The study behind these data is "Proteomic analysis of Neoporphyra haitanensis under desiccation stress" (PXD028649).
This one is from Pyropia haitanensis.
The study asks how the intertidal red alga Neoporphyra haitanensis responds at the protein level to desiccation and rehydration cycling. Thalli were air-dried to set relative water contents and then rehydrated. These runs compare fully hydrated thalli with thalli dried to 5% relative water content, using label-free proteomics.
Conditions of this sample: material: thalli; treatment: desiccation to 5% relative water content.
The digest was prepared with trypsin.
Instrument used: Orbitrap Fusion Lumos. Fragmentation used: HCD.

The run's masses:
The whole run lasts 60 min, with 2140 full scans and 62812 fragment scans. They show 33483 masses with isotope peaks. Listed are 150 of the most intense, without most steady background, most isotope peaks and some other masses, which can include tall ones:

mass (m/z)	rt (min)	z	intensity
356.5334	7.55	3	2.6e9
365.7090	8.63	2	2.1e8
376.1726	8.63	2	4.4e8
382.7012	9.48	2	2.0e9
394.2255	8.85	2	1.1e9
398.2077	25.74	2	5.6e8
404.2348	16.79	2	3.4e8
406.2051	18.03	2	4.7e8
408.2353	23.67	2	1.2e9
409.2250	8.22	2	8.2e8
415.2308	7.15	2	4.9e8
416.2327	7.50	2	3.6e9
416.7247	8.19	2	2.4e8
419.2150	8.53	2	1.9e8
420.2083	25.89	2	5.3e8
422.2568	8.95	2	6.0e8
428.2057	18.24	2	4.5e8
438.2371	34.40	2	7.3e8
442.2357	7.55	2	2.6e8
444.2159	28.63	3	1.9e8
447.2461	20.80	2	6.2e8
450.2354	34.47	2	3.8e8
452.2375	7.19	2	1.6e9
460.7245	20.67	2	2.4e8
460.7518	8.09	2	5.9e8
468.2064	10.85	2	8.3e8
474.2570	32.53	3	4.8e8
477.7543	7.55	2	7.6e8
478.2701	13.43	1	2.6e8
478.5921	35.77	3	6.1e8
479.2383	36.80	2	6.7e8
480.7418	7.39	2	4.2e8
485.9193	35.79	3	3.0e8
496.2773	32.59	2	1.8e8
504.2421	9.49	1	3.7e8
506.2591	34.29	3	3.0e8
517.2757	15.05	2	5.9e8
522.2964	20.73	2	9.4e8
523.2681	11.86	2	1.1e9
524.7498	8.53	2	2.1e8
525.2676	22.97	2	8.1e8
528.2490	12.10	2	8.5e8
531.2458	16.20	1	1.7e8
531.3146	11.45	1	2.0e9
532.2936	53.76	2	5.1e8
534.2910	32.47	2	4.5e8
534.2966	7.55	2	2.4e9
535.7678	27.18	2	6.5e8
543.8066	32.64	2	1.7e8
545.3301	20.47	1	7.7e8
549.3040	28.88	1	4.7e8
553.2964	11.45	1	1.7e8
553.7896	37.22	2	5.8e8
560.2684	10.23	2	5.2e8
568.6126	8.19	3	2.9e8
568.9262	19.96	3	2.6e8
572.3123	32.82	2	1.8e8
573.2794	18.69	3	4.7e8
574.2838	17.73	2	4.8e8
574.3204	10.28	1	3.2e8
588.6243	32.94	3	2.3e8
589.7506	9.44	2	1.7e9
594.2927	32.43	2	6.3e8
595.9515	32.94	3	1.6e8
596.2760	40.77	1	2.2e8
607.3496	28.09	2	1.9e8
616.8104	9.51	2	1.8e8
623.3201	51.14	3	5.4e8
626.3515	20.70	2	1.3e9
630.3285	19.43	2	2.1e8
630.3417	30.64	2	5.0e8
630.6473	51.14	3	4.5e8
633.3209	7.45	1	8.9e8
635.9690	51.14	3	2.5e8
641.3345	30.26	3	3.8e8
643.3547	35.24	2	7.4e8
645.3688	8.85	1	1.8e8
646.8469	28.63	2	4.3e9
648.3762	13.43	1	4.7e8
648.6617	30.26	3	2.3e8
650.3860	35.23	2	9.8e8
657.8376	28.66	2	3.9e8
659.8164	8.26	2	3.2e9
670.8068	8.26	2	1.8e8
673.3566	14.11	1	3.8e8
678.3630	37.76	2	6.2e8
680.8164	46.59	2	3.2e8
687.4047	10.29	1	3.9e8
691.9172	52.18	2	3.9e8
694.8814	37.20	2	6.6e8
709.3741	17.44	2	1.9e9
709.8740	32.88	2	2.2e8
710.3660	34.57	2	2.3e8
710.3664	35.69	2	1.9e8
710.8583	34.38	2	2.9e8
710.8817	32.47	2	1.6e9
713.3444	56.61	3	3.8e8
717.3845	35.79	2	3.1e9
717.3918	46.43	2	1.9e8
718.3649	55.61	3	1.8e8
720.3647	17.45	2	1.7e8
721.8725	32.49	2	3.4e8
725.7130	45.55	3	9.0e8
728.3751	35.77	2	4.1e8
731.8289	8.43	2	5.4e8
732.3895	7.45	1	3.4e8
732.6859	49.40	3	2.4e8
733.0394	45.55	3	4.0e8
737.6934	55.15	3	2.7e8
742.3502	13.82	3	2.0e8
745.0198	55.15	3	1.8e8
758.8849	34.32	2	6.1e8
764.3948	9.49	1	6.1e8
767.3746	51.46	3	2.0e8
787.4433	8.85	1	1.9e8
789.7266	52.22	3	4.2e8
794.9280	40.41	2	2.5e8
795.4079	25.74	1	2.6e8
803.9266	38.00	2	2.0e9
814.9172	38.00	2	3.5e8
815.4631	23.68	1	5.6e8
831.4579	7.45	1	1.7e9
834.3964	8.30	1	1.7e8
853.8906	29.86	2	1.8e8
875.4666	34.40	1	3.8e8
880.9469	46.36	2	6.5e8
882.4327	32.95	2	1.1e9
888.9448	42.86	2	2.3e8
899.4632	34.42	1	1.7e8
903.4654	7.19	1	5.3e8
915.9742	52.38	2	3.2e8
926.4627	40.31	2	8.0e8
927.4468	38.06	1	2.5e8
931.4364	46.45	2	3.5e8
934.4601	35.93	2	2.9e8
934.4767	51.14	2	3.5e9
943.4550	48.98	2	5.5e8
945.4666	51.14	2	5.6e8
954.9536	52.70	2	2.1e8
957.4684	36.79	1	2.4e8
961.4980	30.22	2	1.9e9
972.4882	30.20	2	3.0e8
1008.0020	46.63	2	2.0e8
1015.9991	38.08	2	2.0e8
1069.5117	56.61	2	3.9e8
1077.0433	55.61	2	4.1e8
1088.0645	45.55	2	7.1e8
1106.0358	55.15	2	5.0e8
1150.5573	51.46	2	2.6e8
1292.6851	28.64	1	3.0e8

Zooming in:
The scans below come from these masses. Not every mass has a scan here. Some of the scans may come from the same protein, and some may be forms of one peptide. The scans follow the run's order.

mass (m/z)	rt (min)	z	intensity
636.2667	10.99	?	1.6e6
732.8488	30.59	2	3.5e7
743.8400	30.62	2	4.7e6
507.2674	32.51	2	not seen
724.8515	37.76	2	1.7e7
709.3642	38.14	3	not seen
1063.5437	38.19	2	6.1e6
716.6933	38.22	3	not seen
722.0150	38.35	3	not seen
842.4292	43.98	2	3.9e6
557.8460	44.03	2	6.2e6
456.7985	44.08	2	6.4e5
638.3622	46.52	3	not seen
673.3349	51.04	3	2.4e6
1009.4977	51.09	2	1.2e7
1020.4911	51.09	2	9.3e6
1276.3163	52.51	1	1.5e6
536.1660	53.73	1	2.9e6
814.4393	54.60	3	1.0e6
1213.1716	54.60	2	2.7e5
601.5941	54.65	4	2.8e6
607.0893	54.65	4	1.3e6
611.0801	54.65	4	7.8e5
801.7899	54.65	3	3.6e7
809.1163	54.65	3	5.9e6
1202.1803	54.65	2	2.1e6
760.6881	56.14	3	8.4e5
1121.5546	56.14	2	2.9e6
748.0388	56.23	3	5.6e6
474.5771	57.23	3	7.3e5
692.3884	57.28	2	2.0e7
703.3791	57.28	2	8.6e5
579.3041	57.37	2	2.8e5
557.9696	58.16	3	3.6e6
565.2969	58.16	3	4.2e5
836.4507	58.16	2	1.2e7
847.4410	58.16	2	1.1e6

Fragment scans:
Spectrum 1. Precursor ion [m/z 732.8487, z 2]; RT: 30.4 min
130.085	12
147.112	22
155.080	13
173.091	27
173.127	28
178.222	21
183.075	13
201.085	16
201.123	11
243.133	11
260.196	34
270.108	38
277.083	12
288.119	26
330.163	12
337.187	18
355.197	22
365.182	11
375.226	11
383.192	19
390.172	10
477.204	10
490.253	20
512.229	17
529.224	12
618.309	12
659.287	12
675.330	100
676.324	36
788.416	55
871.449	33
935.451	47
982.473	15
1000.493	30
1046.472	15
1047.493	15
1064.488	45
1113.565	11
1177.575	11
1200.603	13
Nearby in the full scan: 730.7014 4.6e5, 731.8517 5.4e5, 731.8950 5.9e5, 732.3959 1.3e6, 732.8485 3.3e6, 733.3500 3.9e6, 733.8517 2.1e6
Best hit: EASLEM(ox)LGQDDIK
Estimated confidence: 99%
Protein: Allophycocyanin gamma subunit (apcD, M9PRP6, Pyropia haitanensis)
Assigned peaks: y6 at 675.33; y7 at 788.42; y8 at 935.45; y9 at 1064.49; b3-18 at 270.11; y2 at 260.20; y8-64 at 871.45; y9-64 at 1000.49; internal SL-28 at 173.13; a2 at 173.09; b3 at 288.12; y1 at 147.11; y4 at 490.25; b4-18 at 383.19; b5-18 at 512.23; b2 at 201.09; y9-18 at 1046.47; y11-64 at 1200.60; b2-18 at 183.08; y5 at 618.31; internal SLE at 330.16; y1-17 at 130.09; internal EM(ox) at 277.08; y3 at 375.23; y10 at 1177.58; internal LE at 243.13; internal SL at 201.12; internal SLEM(ox) at 477.20; internal LEM(ox) at 390.17

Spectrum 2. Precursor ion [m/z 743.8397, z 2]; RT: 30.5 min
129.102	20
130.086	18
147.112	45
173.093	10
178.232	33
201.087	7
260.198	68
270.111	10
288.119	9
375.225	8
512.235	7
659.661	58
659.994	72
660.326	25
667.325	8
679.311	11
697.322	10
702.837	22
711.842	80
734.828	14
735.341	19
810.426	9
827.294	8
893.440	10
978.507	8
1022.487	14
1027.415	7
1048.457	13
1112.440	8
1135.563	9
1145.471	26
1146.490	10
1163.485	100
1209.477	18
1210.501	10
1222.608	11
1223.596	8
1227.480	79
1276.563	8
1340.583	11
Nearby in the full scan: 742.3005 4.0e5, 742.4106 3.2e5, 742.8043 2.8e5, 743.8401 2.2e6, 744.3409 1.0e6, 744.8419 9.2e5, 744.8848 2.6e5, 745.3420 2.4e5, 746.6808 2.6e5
Compared with scan 1, this peptide measures about 21.98 Da heavier. Recurring here: scan 1's b2, b3, y1, y2 and y3. Moved by the same mass: scan 1's y4 to 512.24, y6 to 697.32.
Best hit: EASLEM(ox)LGQDDIK plus a sodium ion in place of a proton (+21.982 Da), site not determined
Estimated confidence: 90%
Protein: Allophycocyanin gamma subunit (apcD, M9PRP6, Pyropia haitanensis)
Assigned peaks: b11-64 at 1163.49; precursor-64^2+ at 711.84; b11 at 1227.48; y2 at 260.20; y1 at 147.11; y1-18 at 129.10; y1-17 at 130.09; b11-18 at 1209.48; precursor-18^2+ at 734.83; b10-64 at 1048.46; y12^2+ at 679.31; b12 at 1340.58; y8-64 at 893.44; a2 at 173.09; b3-18 at 270.11; y6 at 697.32; y10-64 at 1135.56; b3 at 288.12; y3 at 375.23; b10 at 1112.44; b12-64 at 1276.56; b2 at 201.09; y4 at 512.24

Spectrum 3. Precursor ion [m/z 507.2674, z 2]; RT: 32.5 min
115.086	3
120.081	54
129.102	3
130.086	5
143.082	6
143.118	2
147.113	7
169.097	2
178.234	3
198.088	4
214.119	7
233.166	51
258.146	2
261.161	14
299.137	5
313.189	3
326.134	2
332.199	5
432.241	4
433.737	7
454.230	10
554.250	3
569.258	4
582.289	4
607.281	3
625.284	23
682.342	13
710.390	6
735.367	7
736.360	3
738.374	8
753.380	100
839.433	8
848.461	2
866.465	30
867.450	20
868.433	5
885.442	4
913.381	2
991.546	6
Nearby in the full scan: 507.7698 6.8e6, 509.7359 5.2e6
Best hit: FLAVDAVEK with a sodium ion in place of a proton (+21.982 Da); the site is not settled
Estimated confidence: 90%
Protein: Uncharacterized protein (I4F81_011076, A0ACC3CEI0, Pyropia yezoensis)
Assigned peaks: y7 at 753.38; imm(F) at 120.08; a2 at 233.17; y8 at 866.47; b2 at 261.16; y6 at 682.34; y8^2+ at 433.74; y7-18 at 735.37; y1 at 147.11; y1-17 at 130.09; b3 at 332.20; y1-18 at 129.10; y7-17 at 736.36; y2-18 at 258.15; y8-18 at 848.46

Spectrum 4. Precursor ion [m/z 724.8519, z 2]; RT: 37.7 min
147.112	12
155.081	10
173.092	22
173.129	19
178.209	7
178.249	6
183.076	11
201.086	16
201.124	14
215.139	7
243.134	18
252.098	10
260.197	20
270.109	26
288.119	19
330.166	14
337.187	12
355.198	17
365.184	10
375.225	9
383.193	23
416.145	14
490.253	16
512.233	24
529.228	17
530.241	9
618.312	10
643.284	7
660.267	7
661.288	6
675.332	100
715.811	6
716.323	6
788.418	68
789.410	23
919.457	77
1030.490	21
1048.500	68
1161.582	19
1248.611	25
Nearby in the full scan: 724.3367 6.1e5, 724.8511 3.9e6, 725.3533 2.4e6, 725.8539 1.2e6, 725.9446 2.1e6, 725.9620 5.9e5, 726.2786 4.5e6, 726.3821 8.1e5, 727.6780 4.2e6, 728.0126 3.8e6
Against scan 1, the neutral mass is about 15.99 Da lighter. The peaks in common include scan 1's b3, y1, y2, y3, y4, y5, y6 and y7. Moved by the same mass: that scan's y8 to 919.46, y9 to 1048.50, y10 to 1161.58.
Best hit: EASLEMLGQDDIK
Estimated confidence: 99%
Protein: Allophycocyanin gamma subunit (apcD, M9PRP6, Pyropia haitanensis)
Assigned peaks: y6 at 675.33; y8 at 919.46; y7 at 788.42; y9 at 1048.50; b3-18 at 270.11; y11 at 1248.61; b5-18 at 512.23; b4-18 at 383.19; a2 at 173.09; y9-18 at 1030.49; y2 at 260.20; b3 at 288.12; internal SL-28 at 173.13; y10 at 1161.58; internal LE at 243.13; y4 at 490.25; b2 at 201.09; internal SLE at 330.17; internal SL at 201.12; internal GQDD at 416.15; y1 at 147.11; b2-18 at 183.08; y5 at 618.31; y3 at 375.23; b5 at 530.24; b6-18 at 643.28; internal LE-28 at 215.14; b6 at 661.29

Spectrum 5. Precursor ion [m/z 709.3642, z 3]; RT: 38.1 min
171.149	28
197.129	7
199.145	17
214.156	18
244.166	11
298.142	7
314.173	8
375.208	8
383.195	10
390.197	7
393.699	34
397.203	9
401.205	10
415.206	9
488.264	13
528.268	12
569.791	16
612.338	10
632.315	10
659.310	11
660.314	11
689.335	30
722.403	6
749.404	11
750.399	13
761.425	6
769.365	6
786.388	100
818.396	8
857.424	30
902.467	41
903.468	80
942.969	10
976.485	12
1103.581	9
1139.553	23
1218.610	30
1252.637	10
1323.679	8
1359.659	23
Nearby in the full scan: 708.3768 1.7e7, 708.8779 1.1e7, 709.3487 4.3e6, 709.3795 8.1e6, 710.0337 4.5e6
Best hit: QIFQLHPEYIAPGGNAAGSR
Estimated confidence: 90%
Protein: Allophycocyanin gamma subunit (apcD, M9PRP6, Pyropia haitanensis)
Assigned peaks: y9 at 786.39; y9^2+ at 393.70; y8 at 689.34; y10 at 857.42; y14 at 1359.66; b9-17 at 1139.55; a2 at 214.16; b9-18^2+ at 569.79; b8-18^2+ at 488.26; b6-17 at 750.40; b19^2+ at 976.49; b6-18 at 749.40; y18^2+ at 942.97; b10-17 at 1252.64; y7 at 632.32; b6-18^2+ at 375.21; b11-17 at 1323.68; y9-17 at 769.37

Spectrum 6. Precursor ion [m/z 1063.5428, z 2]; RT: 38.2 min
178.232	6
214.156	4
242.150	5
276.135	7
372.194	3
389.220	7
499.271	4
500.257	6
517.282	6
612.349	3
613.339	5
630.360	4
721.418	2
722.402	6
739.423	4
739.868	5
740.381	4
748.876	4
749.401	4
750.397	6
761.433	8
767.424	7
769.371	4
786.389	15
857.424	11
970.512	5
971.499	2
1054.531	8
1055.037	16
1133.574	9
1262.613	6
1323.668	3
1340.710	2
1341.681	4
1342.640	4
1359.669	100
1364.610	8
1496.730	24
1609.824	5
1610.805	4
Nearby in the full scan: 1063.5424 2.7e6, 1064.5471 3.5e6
The same neutral mass as scan 5, at another charge and at about the same time. Recurring here: that scan's y9, y10 and y14.
Best hit: QIFQLHPEYIAPGGNAAGSR
Estimated confidence: 99%
Protein: Allophycocyanin gamma subunit (apcD, M9PRP6, Pyropia haitanensis)
Assigned peaks: y14 at 1359.67; y15 at 1496.73; precursor-17^2+ at 1055.04; y9 at 786.39; y10 at 857.42; y12 at 1133.57; precursor-18^2+ at 1054.53; b3 at 389.22; b6 at 767.42; internal FQ at 276.14; b4 at 517.28; b4-17 at 500.26; y13 at 1262.61; b6-17 at 750.40; y11 at 970.51; y16 at 1609.82; y15-18^2+ at 739.87; b5-17 at 613.34; b2 at 242.15; b5 at 630.36; a2 at 214.16; b4-18 at 499.27; y14-17 at 1342.64; a6 at 739.42; y9-17 at 769.37; y15^2+ at 748.88; b11-17 at 1323.67; b5-18 at 612.35; b3-17 at 372.19; b11 at 1340.71

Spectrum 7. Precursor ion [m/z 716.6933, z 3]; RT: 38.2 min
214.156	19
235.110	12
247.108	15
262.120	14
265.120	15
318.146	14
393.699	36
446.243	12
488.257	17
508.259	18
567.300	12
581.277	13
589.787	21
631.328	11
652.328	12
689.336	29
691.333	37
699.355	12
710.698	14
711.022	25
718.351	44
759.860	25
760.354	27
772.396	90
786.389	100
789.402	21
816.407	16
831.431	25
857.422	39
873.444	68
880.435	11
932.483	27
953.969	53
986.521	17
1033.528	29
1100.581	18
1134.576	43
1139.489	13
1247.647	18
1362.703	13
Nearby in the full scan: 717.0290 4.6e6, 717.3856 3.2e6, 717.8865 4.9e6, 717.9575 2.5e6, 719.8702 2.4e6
Relative to scan 6, the neutral mass is about 21.99 Da heavier. The peaks in common include that scan's y9 and y10. Moved by the same mass, divided by the ion's charge: scan 6's b11 to 1362.70, y15^2+ to 759.86.
Best hit: QIFQLHPEYIAPGGNAAGSR, carrying a sodium ion in place of a proton (+21.982 Da) at an undetermined site
Estimated confidence: 90%
Protein: Allophycocyanin gamma subunit (apcD, M9PRP6, Pyropia haitanensis)
Assigned peaks: y9 at 786.39; y18^2+ at 953.97; y10 at 857.42; y14^2+ at 691.33; y9^2+ at 393.70; y8 at 689.34; precursor-17^3+ at 711.02; y15^2+ at 759.86; b9^2+ at 589.79; a2 at 214.16; b8^2+ at 508.26; y16^2+ at 816.41; precursor-18^3+ at 710.70; b9-17^2+ at 581.28; b11 at 1362.70; y12^2+ at 567.30; y17^2+ at 880.44

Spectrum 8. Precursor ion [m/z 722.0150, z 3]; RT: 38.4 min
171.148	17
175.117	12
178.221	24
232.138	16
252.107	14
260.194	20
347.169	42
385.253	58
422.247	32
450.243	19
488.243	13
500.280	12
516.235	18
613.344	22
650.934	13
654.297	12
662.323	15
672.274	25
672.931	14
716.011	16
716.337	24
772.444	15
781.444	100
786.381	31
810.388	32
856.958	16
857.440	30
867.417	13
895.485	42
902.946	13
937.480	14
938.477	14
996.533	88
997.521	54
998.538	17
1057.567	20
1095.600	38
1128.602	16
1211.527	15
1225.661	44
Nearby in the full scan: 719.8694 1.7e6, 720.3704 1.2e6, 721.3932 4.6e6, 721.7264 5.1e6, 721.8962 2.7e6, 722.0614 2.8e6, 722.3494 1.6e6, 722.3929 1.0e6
Best hit: QIFQLHPEYIAPGGNAAGSR with a calcium ion in place of two protons (+37.947 Da); the site is not settled
Estimated confidence: 25%
Protein: Allophycocyanin gamma subunit (apcD, M9PRP6, Pyropia haitanensis), if the peptide is right
Assigned peaks: y9 at 786.38; precursor-17^3+ at 716.34; b5-17 at 613.34; b8^2+ at 516.24; precursor-18^3+ at 716.01; b10^2+ at 654.30; y1 at 175.12

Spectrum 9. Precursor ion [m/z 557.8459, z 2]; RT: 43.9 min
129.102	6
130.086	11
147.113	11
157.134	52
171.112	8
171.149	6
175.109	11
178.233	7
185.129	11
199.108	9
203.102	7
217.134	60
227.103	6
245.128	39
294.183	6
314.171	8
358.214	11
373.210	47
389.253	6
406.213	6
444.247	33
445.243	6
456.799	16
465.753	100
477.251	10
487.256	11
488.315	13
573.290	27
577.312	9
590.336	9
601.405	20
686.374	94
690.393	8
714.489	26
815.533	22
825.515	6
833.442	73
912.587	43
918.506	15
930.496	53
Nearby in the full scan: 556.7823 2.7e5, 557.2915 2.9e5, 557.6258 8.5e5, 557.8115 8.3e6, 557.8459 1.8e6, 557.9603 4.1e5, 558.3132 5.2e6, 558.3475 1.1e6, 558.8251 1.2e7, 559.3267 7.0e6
Best hit: TTPTLLVLTR
Estimated confidence: 98%
Protein: Uncharacterized protein (I4F81_011076, A0ACC3CEI0, Pyropia yezoensis)
Assigned peaks: y8 at 912.59; y6 at 714.49; y7 at 815.53; y5 at 601.41; y8^2+ at 456.80; y4 at 488.32; a2 at 175.11; b2 at 203.10; y3 at 389.25

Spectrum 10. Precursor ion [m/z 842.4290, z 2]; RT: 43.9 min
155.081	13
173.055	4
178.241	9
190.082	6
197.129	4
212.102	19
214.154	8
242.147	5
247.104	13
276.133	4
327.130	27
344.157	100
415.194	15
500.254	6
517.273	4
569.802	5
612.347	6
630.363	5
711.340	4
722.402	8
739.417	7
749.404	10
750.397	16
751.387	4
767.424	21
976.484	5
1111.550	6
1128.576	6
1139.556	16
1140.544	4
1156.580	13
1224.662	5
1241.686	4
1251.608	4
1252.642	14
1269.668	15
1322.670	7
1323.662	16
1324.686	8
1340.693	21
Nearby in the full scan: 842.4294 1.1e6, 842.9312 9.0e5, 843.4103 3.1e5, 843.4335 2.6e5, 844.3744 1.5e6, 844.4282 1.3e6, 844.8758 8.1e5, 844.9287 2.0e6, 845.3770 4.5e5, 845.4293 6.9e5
Against scan 5, the neutral mass is about 442.23 Da lighter. Moved by the same mass: scan 5's y7 to 190.08 (y2 here), y8 to 247.10 (y3 here), y9 to 344.16 (y4 here), y10 to 415.19 (y5 here).
Best hit: QIFQLHPEYIAPGGN
Estimated confidence: 99%
Protein: Allophycocyanin gamma subunit (apcD, M9PRP6, Pyropia haitanensis)
Assigned peaks: y4 at 344.16; y4-17 at 327.13; b6 at 767.42; b11 at 1340.69; internal PGG at 212.10; b6-17 at 750.40; b11-17 at 1323.66; b9-17 at 1139.56; b10 at 1269.67; y5 at 415.19; b10-17 at 1252.64; y3 at 247.10; b9 at 1156.58; internal PG at 155.08; b6-18 at 749.40; a2 at 214.15; b11-18 at 1322.67; y2 at 190.08; a9 at 1128.58; b4-17 at 500.25; b5-18 at 612.35; b8-17 at 976.48; b2 at 242.15; b5 at 630.36; b4 at 517.27; y2-17 at 173.06; internal FQ at 276.13

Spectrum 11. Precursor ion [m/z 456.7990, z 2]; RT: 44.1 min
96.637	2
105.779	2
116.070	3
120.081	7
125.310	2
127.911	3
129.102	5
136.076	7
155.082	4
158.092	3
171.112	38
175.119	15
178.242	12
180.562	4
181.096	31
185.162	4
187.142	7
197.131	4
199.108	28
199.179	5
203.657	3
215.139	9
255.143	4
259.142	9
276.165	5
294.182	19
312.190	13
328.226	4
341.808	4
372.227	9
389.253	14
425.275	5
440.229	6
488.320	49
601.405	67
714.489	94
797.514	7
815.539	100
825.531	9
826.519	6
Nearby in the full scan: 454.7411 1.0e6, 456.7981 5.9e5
Compared with scan 9, the neutral mass is about 202.09 Da lighter. The peaks in common include scan 9's y3, y4, y5, y6 and y7.
Best hit: PTLLVLTR
Estimated confidence: 99%
Protein: Uncharacterized protein (I4F81_011076, A0ACC3CEI0, Pyropia yezoensis)
Assigned peaks: y7 at 815.54; y6 at 714.49; y5 at 601.41; y4 at 488.32; a2 at 171.11; b2-18 at 181.10; b2 at 199.11; b3-18 at 294.18; y1 at 175.12; y3 at 389.25; b3 at 312.19; y3-17 at 372.23; internal TL at 215.14; y2-17 at 259.14; internal TL-28 at 187.14; y7-18 at 797.51; b4 at 425.28; y2 at 276.17; internal TLL at 328.23; internal TL-18 at 197.13; y1-17 at 158.09

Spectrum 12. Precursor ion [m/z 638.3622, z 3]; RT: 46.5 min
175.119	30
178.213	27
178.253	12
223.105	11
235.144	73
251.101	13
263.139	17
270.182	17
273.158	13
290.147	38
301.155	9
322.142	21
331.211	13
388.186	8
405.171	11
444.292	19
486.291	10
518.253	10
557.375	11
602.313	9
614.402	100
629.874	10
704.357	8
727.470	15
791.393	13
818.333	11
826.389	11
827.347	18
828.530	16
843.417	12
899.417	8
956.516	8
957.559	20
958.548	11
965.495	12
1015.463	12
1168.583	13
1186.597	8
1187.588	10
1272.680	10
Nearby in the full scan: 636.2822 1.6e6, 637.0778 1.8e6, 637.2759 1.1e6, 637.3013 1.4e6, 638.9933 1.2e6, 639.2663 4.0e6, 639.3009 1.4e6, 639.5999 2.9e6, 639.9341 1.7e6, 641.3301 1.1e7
Best hit: GVLAGDKDSIETIGIIGVR
Estimated confidence: 99%
Protein: Allophycocyanin gamma subunit (apcD, M9PRP6, Pyropia haitanensis)
Assigned peaks: y6 at 614.40; y1 at 175.12; y9 at 957.56; y4 at 444.29; b3 at 270.18; y8 at 828.53; y7 at 727.47; b12-18 at 1168.58; y3 at 331.21; b9 at 843.42; b9-17 at 826.39; y5 at 557.38; b12 at 1186.60; b10 at 956.52

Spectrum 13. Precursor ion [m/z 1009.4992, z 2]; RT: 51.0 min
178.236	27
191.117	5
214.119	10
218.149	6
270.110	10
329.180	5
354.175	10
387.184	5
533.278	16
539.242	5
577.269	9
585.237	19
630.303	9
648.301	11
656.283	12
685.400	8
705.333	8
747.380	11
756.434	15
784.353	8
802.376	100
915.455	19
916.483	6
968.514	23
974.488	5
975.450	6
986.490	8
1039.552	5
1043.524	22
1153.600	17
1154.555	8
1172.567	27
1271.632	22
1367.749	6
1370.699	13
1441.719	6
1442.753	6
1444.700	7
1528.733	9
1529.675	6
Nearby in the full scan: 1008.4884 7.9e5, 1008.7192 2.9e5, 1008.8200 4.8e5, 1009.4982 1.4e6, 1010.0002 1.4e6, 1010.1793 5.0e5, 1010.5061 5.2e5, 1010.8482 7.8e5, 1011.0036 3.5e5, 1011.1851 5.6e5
Best hit: AAAFESAVVEGALPGDWEAK
Estimated confidence: 99%
Protein: Uncharacterized protein (I4F81_011076, A0ACC3CEI0, Pyropia yezoensis)
Assigned peaks: y7 at 802.38; y11 at 1172.57; y12 at 1271.63; y10 at 1043.52; internal PGDWE at 585.24; y8 at 915.46; y4 at 533.28; b15 at 1370.70; b7 at 648.30; b8 at 747.38; b3 at 214.12; internal PGD at 270.11; b6 at 577.27; y9 at 986.49; y11-18 at 1154.56; y7-18 at 784.35; y6 at 705.33; y2 at 218.15; y14 at 1441.72; y3-18 at 329.18

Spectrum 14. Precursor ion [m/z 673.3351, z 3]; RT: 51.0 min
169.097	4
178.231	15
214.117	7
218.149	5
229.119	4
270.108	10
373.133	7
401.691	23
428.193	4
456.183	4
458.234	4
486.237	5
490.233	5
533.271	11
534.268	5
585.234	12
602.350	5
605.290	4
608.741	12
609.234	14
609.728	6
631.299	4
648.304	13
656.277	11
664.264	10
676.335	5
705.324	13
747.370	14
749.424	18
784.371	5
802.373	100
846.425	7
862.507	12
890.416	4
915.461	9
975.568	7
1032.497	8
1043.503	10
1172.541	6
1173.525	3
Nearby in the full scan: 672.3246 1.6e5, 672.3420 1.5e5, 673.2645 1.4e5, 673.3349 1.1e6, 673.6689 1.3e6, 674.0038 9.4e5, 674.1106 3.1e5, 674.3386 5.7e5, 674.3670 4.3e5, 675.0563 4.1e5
The same neutral mass as scan 13, in a different charge state and at about the same time. Shared peaks include that scan's b8, y2, y4, y6, y7, y8, y10 and y11.
Best hit: AAAFESAVVEGALPGDWEAK
Estimated confidence: 99%
Protein: Uncharacterized protein (I4F81_011076, A0ACC3CEI0, Pyropia yezoensis)
Assigned peaks: y7 at 802.37; y7^2+ at 401.69; b8 at 747.37; y6 at 705.32; b7 at 648.30; internal PGDWE at 585.23; y4 at 533.27; y10 at 1043.50; internal PGD at 270.11; y8 at 915.46; b11 at 1032.50; b9 at 846.43; b3 at 214.12; y11 at 1172.54; y7-18 at 784.37; b5 at 490.23; y2 at 218.15; internal VE at 229.12; y8^2+ at 458.23

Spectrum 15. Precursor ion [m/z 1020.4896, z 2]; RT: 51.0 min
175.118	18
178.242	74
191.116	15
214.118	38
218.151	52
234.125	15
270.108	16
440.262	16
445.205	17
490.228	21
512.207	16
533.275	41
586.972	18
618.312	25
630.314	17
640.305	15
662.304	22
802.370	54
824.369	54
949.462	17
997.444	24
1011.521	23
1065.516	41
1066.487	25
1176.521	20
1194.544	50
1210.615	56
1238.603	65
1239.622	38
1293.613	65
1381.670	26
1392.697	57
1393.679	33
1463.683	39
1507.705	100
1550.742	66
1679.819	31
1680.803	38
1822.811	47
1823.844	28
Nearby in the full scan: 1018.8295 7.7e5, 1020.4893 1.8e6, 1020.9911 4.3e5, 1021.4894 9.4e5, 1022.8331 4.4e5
Against scan 13, this peptide measures about 21.98 Da heavier. Recurring here: scan 13's b3, y2, y4 and y7. Moved by the same mass: that scan's b15 to 1392.70, y11 to 1194.54, y12 to 1293.61.
Best hit: AAAFESAVVEGALPGDWEAK and a sodium ion in place of a proton (+21.982 Da), position not fixed by the fragments
Estimated confidence: 90%
Protein: Uncharacterized protein (I4F81_011076, A0ACC3CEI0, Pyropia yezoensis)
Assigned peaks: b16 at 1507.71; y15 at 1550.74; b13 at 1238.60; y12 at 1293.61; b15 at 1392.70; a13 at 1210.62; y7 at 802.37; y2 at 218.15; y11 at 1194.54; b18 at 1822.81; y4 at 533.28; b3 at 214.12; y16 at 1679.82; b10 at 997.44; b5 at 490.23; y11-18 at 1176.52; y18^2+ at 949.46; internal PGD at 270.11

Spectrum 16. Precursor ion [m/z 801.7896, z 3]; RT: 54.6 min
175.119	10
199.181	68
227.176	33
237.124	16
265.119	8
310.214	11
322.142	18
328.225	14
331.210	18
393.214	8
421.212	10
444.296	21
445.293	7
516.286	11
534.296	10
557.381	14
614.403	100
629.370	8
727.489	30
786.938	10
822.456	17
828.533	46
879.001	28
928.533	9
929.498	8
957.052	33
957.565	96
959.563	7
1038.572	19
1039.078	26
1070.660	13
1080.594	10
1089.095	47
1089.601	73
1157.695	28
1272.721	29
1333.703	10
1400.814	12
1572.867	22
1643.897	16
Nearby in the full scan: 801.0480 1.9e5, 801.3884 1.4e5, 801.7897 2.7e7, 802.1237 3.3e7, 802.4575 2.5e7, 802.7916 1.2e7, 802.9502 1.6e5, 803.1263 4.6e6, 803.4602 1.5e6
Compared with scan 12, this peptide measures about 490.28 Da heavier. Shared peaks include scan 12's y1, y3, y4, y5, y6, y8 and y9. Shifted by that mass: scan 12's b9 to 1333.70 (b13 here).
Best hit: LITYGVLAGDKDSIETIGIIGVR
Estimated confidence: 99%
Protein: Allophycocyanin gamma subunit (apcD, M9PRP6, Pyropia haitanensis)
Assigned peaks: y6 at 614.40; y9 at 957.57; y21^2+ M+1 at 1089.60; a2 at 199.18; y21^2+ at 1089.10; y8 at 828.53; b2 at 227.18; y19^2+ at 957.05; y7 at 727.49; y12 at 1272.72; y17^2+ at 879.00; y11 at 1157.70; y20^2+ M+1 at 1039.08; y15 at 1572.87; y4 at 444.30; y20^2+ at 1038.57; internal TYG at 322.14; y3 at 331.21; y16^2+ at 822.46; y16 at 1643.90; internal TY-28 at 237.12; b3 at 328.23; y5 at 557.38; y10 at 1070.66; y13 at 1400.81; b3-18 at 310.21; y21-17^2+ at 1080.59; y1 at 175.12; b13 at 1333.70; y15^2+ at 786.94; internal TYGV at 421.21; y18^2+ at 928.53; b6-18 at 629.37; internal TY at 265.12

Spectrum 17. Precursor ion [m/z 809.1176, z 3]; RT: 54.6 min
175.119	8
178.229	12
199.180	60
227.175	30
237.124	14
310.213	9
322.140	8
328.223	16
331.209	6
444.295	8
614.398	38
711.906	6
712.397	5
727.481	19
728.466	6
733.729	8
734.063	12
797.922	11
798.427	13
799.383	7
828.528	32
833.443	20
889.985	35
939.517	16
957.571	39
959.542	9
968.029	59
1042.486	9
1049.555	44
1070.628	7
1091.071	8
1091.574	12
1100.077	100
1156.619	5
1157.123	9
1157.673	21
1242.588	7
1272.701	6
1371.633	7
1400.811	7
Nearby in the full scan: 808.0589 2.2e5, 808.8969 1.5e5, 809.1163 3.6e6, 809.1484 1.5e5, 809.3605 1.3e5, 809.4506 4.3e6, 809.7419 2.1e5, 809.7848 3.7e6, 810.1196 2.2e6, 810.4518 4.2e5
Against scan 16, the neutral mass is about 21.98 Da heavier. The peaks in common include that scan's y4, y6, y7, y8, y9, y11, y12 and y13. Moved by the same mass, divided by the ion's charge: scan 16's y15^2+ to 797.92, y16^2+ to 833.44, y17^2+ to 889.99, y18^2+ to 939.52, y19^2+ to 968.03.
Best hit: LITYGVLAGDKDSIETIGIIGVR with a sodium ion in place of a proton (+21.982 Da); the site is not settled
Estimated confidence: 90%
Protein: Allophycocyanin gamma subunit (apcD, M9PRP6, Pyropia haitanensis)
Assigned peaks: y21^2+ at 1100.08; a2 at 199.18; y19^2+ at 968.03; y20^2+ at 1049.56; y9 at 957.57; y6 at 614.40; y17^2+ at 889.99; y8 at 828.53; b2 at 227.18; y11 at 1157.67; y16^2+ at 833.44; y7 at 727.48; b3 at 328.22; y18^2+ at 939.52; y15^2+ M+1 at 798.43; y21-17^2+ at 1091.57; y21^3+ M+1 at 734.06; y15^2+ at 797.92; b3-18 at 310.21; y22^2+ M+1 at 1157.12; y1 at 175.12; y21-18^2+ at 1091.07; y4 at 444.30; internal TYG at 322.14; y21^3+ at 733.73; y13 at 1400.81; y3 at 331.21; y12 at 1272.70; y22^2+ at 1156.62

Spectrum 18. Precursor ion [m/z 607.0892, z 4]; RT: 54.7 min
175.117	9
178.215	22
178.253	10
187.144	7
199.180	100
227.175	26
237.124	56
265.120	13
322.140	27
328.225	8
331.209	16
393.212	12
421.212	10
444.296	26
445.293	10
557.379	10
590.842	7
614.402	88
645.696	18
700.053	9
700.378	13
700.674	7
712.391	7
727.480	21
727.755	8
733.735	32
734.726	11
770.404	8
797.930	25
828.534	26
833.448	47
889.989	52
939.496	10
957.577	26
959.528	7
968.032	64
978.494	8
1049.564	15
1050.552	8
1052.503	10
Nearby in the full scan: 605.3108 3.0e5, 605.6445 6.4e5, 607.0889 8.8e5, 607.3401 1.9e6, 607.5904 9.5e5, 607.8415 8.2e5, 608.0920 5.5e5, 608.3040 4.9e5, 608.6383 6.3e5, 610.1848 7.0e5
The same neutral mass as scan 17, at another charge and at about the same time. A modification may sit on another residue here, which would move the fragments between the two sites. The peaks in common include scan 17's y8, y9, y15^2+, y16^2+, y17^2+, y19^2+, y20^2+ and y21^3+.
Best hit: LITYGVLAGDKDSIETIGIIGVR plus a sodium ion in place of a proton (+21.982 Da), site not determined
Estimated confidence: 90%
Protein: Allophycocyanin gamma subunit (apcD, M9PRP6, Pyropia haitanensis)
Assigned peaks: a2 at 199.18; y6 at 614.40; y19^2+ at 968.03; internal TY-28 at 237.12; y17^2+ at 889.99; y16^2+ at 833.45; y21^3+ at 733.74; internal TYG at 322.14; y4 at 444.30; y8 at 828.53; b2 at 227.18; y9 at 957.58; y15^2+ at 797.93; y7 at 727.48; y19^3+ at 645.70; y3 at 331.21; y20^2+ at 1049.56; internal TY at 265.12; y5 at 557.38; internal TYGV at 421.21; y20^3+ at 700.05; y1 at 175.12; b3 at 328.23; y19-17^2+ at 959.53

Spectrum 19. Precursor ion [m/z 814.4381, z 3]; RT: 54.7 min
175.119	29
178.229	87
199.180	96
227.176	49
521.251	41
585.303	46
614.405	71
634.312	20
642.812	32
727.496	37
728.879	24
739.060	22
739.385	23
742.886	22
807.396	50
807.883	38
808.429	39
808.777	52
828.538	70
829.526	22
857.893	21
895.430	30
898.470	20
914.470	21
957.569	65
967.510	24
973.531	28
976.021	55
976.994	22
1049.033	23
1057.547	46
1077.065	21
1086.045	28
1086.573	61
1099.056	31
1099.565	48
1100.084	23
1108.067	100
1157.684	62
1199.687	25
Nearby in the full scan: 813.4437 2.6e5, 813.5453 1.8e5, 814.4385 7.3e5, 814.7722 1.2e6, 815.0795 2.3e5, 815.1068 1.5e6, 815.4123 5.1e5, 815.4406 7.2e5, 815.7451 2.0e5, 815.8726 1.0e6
Best hit: LITYGVLAGDKDSIETIGIIGVR, carrying a calcium ion in place of two protons (+37.947 Da) at an undetermined site
Estimated confidence: 40%
Protein: Allophycocyanin gamma subunit (apcD, M9PRP6, Pyropia haitanensis), if the peptide is right
Assigned peaks: y21^2+ at 1108.07; a2 at 199.18; y6 at 614.41; y8 at 828.54; y9 at 957.57; y11 at 1157.68; y19^2+ at 976.02; precursor-17^3+ at 808.78; b15^2+ at 807.40; b2 at 227.18; y21-17^2+ at 1099.57; b11^2+ at 585.30; y20^2+ at 1057.55; precursor-18^3+ at 808.43; y7 at 727.50; b12^2+ at 642.81; y21-18^2+ at 1099.06; y1 at 175.12; y19-17^2+ at 967.51; y20-17^2+ at 1049.03; b14^2+ at 742.89; b17^2+ at 914.47; b12-17^2+ at 634.31

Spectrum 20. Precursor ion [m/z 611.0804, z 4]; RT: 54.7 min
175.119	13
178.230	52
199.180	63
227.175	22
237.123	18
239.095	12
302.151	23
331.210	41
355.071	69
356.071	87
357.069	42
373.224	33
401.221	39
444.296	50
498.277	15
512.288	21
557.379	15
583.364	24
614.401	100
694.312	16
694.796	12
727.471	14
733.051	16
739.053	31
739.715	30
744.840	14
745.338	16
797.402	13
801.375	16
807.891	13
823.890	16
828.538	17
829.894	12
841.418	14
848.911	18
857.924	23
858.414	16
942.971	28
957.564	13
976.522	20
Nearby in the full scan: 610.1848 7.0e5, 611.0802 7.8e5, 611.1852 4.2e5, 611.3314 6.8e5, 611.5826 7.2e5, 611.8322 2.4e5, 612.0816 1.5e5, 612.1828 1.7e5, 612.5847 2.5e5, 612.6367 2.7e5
Best hit: LITYGVLAGDKDSIETIGIIGVR, carrying a calcium ion in place of two protons (+37.947 Da) at an undetermined site
Estimated confidence: 40%
Protein: Allophycocyanin gamma subunit (apcD, M9PRP6, Pyropia haitanensis), if the peptide is right
Assigned peaks: y6 at 614.40; a2 at 199.18; y4 at 444.30; y3 at 331.21; y21^3+ at 739.05; b18^2+ at 942.97; b16^2+ at 857.92; b2 at 227.18; b16-18^2+ at 848.91; y8 at 828.54; y5 at 557.38; y7 at 727.47; y16^2+ at 841.42; y9 at 957.56; y1 at 175.12; y15-17^2+ at 797.40

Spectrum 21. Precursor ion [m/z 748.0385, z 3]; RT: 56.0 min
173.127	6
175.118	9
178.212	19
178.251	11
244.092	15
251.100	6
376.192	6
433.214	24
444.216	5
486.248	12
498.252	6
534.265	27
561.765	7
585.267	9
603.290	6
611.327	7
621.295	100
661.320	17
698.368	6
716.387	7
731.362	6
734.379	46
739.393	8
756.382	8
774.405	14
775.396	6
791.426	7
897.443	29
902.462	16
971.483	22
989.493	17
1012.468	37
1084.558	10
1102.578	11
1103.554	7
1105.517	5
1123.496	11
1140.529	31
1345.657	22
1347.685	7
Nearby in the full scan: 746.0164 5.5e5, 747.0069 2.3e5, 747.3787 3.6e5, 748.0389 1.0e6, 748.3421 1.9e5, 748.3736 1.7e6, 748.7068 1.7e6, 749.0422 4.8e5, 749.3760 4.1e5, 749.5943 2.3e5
Best hit: YPTIGELQSIQDYLSTGSNR
Estimated confidence: 99%
Protein: Allophycocyanin gamma subunit (apcD, M9PRP6, Pyropia haitanensis)
Assigned peaks: y6 at 621.30; y7 at 734.38; y9 at 1012.47; y10 at 1140.53; y8 at 897.44; y5 at 534.27; y4 at 433.21; b9-18 at 971.48; b12 at 1345.66; b6 at 661.32; b9 at 989.49; b8 at 902.46; internal QD at 244.09; b7 at 774.41; b10 at 1102.58; y10-17 at 1123.50; b10-18 at 1084.56; y1 at 175.12; y10-18^2+ at 561.77; y6-18 at 603.29; y3 at 376.19; internal PTIGE at 498.25

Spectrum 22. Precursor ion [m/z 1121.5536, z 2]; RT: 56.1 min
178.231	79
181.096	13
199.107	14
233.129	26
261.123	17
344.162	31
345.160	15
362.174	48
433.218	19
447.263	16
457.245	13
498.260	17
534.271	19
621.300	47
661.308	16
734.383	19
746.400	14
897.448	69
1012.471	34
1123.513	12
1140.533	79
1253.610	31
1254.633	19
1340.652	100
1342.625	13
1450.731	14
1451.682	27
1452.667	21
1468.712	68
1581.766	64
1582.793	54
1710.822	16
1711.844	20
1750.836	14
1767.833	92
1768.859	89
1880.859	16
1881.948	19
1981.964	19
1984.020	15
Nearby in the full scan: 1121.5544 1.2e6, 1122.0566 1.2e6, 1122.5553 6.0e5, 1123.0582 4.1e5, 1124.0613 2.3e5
Same neutral mass as scan 21, at another charge and at about the same time. Recurring here: scan 21's b6, y4, y5, y6, y7, y8, y9 and y10.
Best hit: YPTIGELQSIQDYLSTGSNR
Estimated confidence: 99%
Protein: Allophycocyanin gamma subunit (apcD, M9PRP6, Pyropia haitanensis)
Assigned peaks: y12 at 1340.65; y16 at 1767.83; y10 at 1140.53; y8 at 897.45; y13 at 1468.71; y14 at 1581.77; b3 at 362.17; y6 at 621.30; y9 at 1012.47; b3-18 at 344.16; y11 at 1253.61; y13-17 at 1451.68; a2 at 233.13; y4 at 433.22; y5 at 534.27; y18 at 1981.96; y7 at 734.38; b2 at 261.12; internal PTIGE at 498.26; b6 at 661.31; y15 at 1710.82; internal PT at 199.11; y16-17 at 1750.84; b4-18 at 457.25; y10-17 at 1123.51

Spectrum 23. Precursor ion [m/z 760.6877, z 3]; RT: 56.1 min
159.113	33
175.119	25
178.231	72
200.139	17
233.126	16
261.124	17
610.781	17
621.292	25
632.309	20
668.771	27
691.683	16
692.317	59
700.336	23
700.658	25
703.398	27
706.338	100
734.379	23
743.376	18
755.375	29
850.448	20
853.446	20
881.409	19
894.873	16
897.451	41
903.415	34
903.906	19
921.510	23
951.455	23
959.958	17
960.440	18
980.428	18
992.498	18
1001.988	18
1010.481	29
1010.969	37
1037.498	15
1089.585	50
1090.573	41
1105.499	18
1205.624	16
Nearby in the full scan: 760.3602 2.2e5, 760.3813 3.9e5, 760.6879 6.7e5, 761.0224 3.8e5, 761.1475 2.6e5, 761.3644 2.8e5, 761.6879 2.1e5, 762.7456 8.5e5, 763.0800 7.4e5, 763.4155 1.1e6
Best hit: YPTIGELQSIQDYLSTGSNR with a calcium ion in place of two protons (+37.947 Da) (unlocalised)
Estimated confidence: 40%
Protein: Allophycocyanin gamma subunit (apcD, M9PRP6, Pyropia haitanensis), if the peptide is right
Assigned peaks: y19^3+ at 706.34; y8 at 897.45; y16^2+ at 903.42; y18^2+ at 1010.48; y1 at 175.12; y6 at 621.29; y7 at 734.38; y17-17^2+ at 951.46; b2 at 261.12; y17^2+ at 959.96; a2 at 233.13; y16-17^2+ at 894.87

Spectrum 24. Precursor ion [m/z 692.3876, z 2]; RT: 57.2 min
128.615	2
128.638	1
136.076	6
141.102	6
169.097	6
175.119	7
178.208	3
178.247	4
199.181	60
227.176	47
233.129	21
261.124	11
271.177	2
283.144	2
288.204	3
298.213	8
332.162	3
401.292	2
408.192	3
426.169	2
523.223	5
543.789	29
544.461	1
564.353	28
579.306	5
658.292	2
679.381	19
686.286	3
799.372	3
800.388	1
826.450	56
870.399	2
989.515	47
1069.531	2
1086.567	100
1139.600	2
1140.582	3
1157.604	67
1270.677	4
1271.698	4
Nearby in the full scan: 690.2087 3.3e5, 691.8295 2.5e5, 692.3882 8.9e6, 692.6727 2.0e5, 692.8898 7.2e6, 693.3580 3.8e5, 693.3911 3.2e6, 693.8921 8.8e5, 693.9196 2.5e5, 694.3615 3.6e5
Best hit: IIAPYFDYIIR
Estimated confidence: 99%
Protein: Allophycocyanin gamma subunit (apcD, M9PRP6, Pyropia haitanensis)
Assigned peaks: y8 at 1086.57; y9 at 1157.60; a2 at 199.18; y6 at 826.45; y7 at 989.52; b2 at 227.18; y8^2+ at 543.79; y4 at 564.35; internal PY-28 at 233.13; y5 at 679.38; internal PY at 261.12; b3 at 298.21; y1 at 175.12; internal AP at 169.10; internal AP-28 at 141.10; imm(Y) at 136.08; internal PYFD at 523.22; y9^2+ at 579.31; y10 at 1270.68; internal PYFDYI at 799.37; internal PYFDY at 686.29; internal PYF at 408.19; y9-17 at 1140.58; y2 at 288.20; internal APY at 332.16; y8-17 at 1069.53; y9-18 at 1139.60; y3 at 401.29; internal YFD at 426.17; y2-17 at 271.18

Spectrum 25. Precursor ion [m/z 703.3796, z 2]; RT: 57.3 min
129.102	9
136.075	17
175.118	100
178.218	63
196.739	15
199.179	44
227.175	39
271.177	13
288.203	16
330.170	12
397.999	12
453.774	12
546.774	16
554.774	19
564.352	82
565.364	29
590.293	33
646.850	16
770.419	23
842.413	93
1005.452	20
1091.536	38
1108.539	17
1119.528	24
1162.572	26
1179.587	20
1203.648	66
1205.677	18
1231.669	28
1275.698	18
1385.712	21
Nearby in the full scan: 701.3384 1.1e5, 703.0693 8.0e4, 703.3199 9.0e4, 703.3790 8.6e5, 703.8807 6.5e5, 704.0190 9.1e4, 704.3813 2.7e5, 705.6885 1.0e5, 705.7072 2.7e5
Compared with scan 24, this peptide measures about 21.98 Da heavier. Recurring here: that scan's b2, y1, y2 and y4. Moved by the same mass, divided by the ion's charge: scan 24's y8 to 1108.54, y8^2+ to 554.77, y9 to 1179.59, y9^2+ to 590.29.
Best hit: IIAPYFDYIIR + a sodium ion in place of a proton (+21.982 Da) (site open)
Estimated confidence: 90%
Protein: Allophycocyanin gamma subunit (apcD, M9PRP6, Pyropia haitanensis)
Assigned peaks: y1 at 175.12; b7 at 842.41; y4 at 564.35; a2 at 199.18; b2 at 227.18; y9^2+ at 590.29; y9-17 at 1162.57; y9 at 1179.59; b8 at 1005.45; y8^2+ at 554.77; y8 at 1108.54; imm(Y) at 136.08; y2 at 288.20; y2-17 at 271.18

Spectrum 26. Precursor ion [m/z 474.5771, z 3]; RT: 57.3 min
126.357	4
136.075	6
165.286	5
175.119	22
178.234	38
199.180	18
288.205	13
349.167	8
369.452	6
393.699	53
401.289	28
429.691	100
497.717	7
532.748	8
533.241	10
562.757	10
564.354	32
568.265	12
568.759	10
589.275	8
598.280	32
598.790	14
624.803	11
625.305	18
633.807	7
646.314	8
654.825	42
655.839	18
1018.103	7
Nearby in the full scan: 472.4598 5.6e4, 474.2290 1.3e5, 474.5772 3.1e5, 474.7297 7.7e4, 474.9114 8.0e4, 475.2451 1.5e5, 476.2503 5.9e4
Relative to scan 24, the neutral mass is about 37.95 Da heavier. Shared peaks include scan 24's y1, y2, y3 and y4. Moved by the same mass, divided by the ion's charge: that scan's y8^2+ to 562.76, y9^2+ to 598.28.
Best hit: IIAPYFDYIIR + a calcium ion in place of two protons (+37.947 Da) (site open)
Estimated confidence: 90%
Protein: Allophycocyanin gamma subunit (apcD, M9PRP6, Pyropia haitanensis)
Assigned peaks: y10^2+ at 654.83; y9^2+ at 598.28; y4 at 564.35; y3 at 401.29; y1 at 175.12; a2 at 199.18; y2 at 288.21; y8^2+ at 562.76; y9-18^2+ at 589.28; y10-17^2+ at 646.31; imm(Y) at 136.08

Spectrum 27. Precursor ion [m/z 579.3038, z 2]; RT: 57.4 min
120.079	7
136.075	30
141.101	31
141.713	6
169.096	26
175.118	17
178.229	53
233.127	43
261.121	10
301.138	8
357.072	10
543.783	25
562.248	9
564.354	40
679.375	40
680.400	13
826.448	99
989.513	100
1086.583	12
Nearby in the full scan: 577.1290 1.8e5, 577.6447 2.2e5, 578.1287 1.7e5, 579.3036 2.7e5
Against scan 24, the neutral mass is about 226.17 Da lighter. Recurring here: that scan's y1, y4, y5, y6, y7, y8 and y8^2+.
Best hit: APYFDYIIR
Estimated confidence: 99%
Protein: Allophycocyanin gamma subunit (apcD, M9PRP6, Pyropia haitanensis)
Assigned peaks: y7 at 989.51; y6 at 826.45; internal PY-28 at 233.13; y4 at 564.35; y5 at 679.38; a2 at 141.10; imm(Y) at 136.08; b2 at 169.10; y8^2+ at 543.78; y1 at 175.12; y8 at 1086.58; internal PY at 261.12; imm(F) at 120.08

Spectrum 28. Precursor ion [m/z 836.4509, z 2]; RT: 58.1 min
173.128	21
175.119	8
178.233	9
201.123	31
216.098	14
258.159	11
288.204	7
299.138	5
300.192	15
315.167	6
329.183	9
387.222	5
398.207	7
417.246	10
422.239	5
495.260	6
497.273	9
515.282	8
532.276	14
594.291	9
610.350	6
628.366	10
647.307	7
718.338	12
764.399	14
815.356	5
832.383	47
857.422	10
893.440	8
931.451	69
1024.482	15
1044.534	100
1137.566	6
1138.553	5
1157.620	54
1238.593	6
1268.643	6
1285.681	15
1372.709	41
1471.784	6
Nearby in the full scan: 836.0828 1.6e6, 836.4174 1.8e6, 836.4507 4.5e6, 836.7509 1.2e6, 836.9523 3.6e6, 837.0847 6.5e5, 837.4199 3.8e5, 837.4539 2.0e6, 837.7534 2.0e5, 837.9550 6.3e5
Best hit: SLVSQIIVNADDELR
Estimated confidence: 99%
Protein: Allophycocyanin gamma subunit (apcD, M9PRP6, Pyropia haitanensis)
Assigned peaks: y9 at 1044.53; y8 at 931.45; y10 at 1157.62; y7 at 832.38; y12 at 1372.71; b2 at 201.12; a2 at 173.13; b3 at 300.19; y11 at 1285.68; internal SQ at 216.10; y4 at 532.28; y6 at 718.34; y3 at 417.25; b6 at 628.37; b5-18 at 497.27; internal SQI at 329.18; b5 at 515.28; y1 at 175.12; y5 at 647.31; y2 at 288.20; internal VSQ at 315.17; y11-17 at 1268.64; b6-18 at 610.35; y13 at 1471.78; y7-17 at 815.36; b4 at 387.22

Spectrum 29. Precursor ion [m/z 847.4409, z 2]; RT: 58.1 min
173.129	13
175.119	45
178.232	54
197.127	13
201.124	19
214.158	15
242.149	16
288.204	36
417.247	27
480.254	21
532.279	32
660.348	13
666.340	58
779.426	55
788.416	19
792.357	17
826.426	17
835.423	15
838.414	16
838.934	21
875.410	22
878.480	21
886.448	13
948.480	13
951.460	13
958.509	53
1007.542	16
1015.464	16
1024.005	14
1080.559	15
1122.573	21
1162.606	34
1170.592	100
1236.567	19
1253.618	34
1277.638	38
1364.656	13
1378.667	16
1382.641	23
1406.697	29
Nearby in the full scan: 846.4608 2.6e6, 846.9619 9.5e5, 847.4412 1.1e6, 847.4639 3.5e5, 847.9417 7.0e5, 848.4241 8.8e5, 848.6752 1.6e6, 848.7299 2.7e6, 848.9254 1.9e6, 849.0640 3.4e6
Best hit: unknown

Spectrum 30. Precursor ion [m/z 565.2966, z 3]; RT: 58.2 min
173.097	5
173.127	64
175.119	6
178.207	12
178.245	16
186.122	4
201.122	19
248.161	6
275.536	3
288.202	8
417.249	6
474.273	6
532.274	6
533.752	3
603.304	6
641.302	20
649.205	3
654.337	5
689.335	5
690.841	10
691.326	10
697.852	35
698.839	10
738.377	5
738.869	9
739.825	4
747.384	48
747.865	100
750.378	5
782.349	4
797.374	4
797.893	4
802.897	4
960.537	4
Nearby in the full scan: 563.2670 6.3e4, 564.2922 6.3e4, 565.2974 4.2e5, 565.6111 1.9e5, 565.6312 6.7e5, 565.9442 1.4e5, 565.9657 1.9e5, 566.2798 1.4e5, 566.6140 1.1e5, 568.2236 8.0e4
Against scan 28, this peptide measures about 21.98 Da heavier. The peaks in common include scan 28's b2, y1, y2, y3 and y4.
Best hit: SLVSQIIVNADDELR plus a sodium ion in place of a proton (+21.982 Da), site not determined
Estimated confidence: 90%
Protein: Allophycocyanin gamma subunit (apcD, M9PRP6, Pyropia haitanensis)
Assigned peaks: a2 at 173.13; y13^2+ at 747.38; y12^2+ at 697.85; b2 at 201.12; y13-17^2+ at 738.87; y2 at 288.20; y4 at 532.27; y3 at 417.25; y1 at 175.12; y12-17^2+ at 689.34; y11^2+ at 654.34; y13-18^2+ at 738.38; y9^2+ at 533.75

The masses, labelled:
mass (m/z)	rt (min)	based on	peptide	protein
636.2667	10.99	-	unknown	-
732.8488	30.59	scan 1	EASLEM(ox)LGQDDIK	apcD
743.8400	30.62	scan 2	EASLEM(ox)LGQDDIK, carrying a sodium ion in place of a proton (+21.982 Da) at an undetermined site	apcD
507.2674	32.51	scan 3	FLAVDAVEK + a sodium ion in place of a proton (+21.982 Da) (site open)	Uncharacterized protein (A0ACC3CEI0)
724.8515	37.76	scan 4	EASLEMLGQDDIK	apcD
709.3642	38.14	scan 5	QIFQLHPEYIAPGGNAAGSR	apcD
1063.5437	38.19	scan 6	QIFQLHPEYIAPGGNAAGSR	apcD
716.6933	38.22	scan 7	QIFQLHPEYIAPGGNAAGSR with a sodium ion in place of a proton (+21.982 Da) (unlocalised)	apcD
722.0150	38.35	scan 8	QIFQLHPEYIAPGGNAAGSR plus a calcium ion in place of two protons (+37.947 Da), site not determined (only a guess)	apcD, if the peptide is right
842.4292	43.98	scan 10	QIFQLHPEYIAPGGN	apcD
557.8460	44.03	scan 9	TTPTLLVLTR	Uncharacterized protein (A0ACC3CEI0)
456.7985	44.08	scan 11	PTLLVLTR	Uncharacterized protein (A0ACC3CEI0)
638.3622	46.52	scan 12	GVLAGDKDSIETIGIIGVR	apcD
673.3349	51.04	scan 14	AAAFESAVVEGALPGDWEAK	Uncharacterized protein (A0ACC3CEI0)
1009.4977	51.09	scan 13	AAAFESAVVEGALPGDWEAK	Uncharacterized protein (A0ACC3CEI0)
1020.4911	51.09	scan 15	AAAFESAVVEGALPGDWEAK plus a sodium ion in place of a proton (+21.982 Da), site not determined	Uncharacterized protein (A0ACC3CEI0)
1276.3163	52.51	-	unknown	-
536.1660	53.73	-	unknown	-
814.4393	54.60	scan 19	LITYGVLAGDKDSIETIGIIGVR, carrying a calcium ion in place of two protons (+37.947 Da) at an undetermined site (only a guess)	apcD, if the peptide is right
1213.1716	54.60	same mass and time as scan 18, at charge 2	LITYGVLAGDKDSIETIGIIGVR, carrying a sodium ion in place of a proton (+21.982 Da) at an undetermined site	apcD
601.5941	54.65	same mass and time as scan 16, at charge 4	LITYGVLAGDKDSIETIGIIGVR	apcD
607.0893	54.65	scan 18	LITYGVLAGDKDSIETIGIIGVR plus a sodium ion in place of a proton (+21.982 Da), site not determined	apcD
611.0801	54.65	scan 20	LITYGVLAGDKDSIETIGIIGVR, carrying a calcium ion in place of two protons (+37.947 Da) at an undetermined site (only a guess)	apcD, if the peptide is right
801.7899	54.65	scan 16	LITYGVLAGDKDSIETIGIIGVR	apcD
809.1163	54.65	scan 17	LITYGVLAGDKDSIETIGIIGVR plus a sodium ion in place of a proton (+21.982 Da), site not determined	apcD
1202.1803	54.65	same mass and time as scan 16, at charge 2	LITYGVLAGDKDSIETIGIIGVR	apcD
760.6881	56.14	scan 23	YPTIGELQSIQDYLSTGSNR with a calcium ion in place of two protons (+37.947 Da); the site is not settled (only a guess)	apcD, if the peptide is right
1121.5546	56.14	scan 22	YPTIGELQSIQDYLSTGSNR	apcD
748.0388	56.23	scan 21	YPTIGELQSIQDYLSTGSNR	apcD
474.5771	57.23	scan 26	IIAPYFDYIIR, carrying a calcium ion in place of two protons (+37.947 Da) at an undetermined site	apcD
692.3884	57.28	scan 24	IIAPYFDYIIR	apcD
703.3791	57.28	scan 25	IIAPYFDYIIR + a sodium ion in place of a proton (+21.982 Da) (site open)	apcD
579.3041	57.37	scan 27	APYFDYIIR	apcD
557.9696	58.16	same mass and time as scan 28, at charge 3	SLVSQIIVNADDELR	apcD
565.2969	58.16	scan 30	SLVSQIIVNADDELR and a sodium ion in place of a proton (+21.982 Da), position not fixed by the fragments	apcD
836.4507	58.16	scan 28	SLVSQIIVNADDELR	apcD
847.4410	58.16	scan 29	unknown	-

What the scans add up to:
- Scans 1, 2, 4, 5, 6, 7, 10, 12, 16, 17, 18, 21, 22, 24, 25, 26, 27, 28 and 30: 9 peptides of Allophycocyanin gamma subunit (apcD, M9PRP6, Pyropia haitanensis). These scans cover residues 2-36, 57-76, 91-113 and 135-158 of its 161 residues. Scans 8, 19, 20 and 23 may belong here too.
- Scans 3, 9, 11, 13, 14 and 15: 4 peptides of Uncharacterized protein (I4F81_011076, A0ACC3CEI0, Pyropia yezoensis). These scans cover residues 81-89, 393-412 and 581-590 of its 734 residues.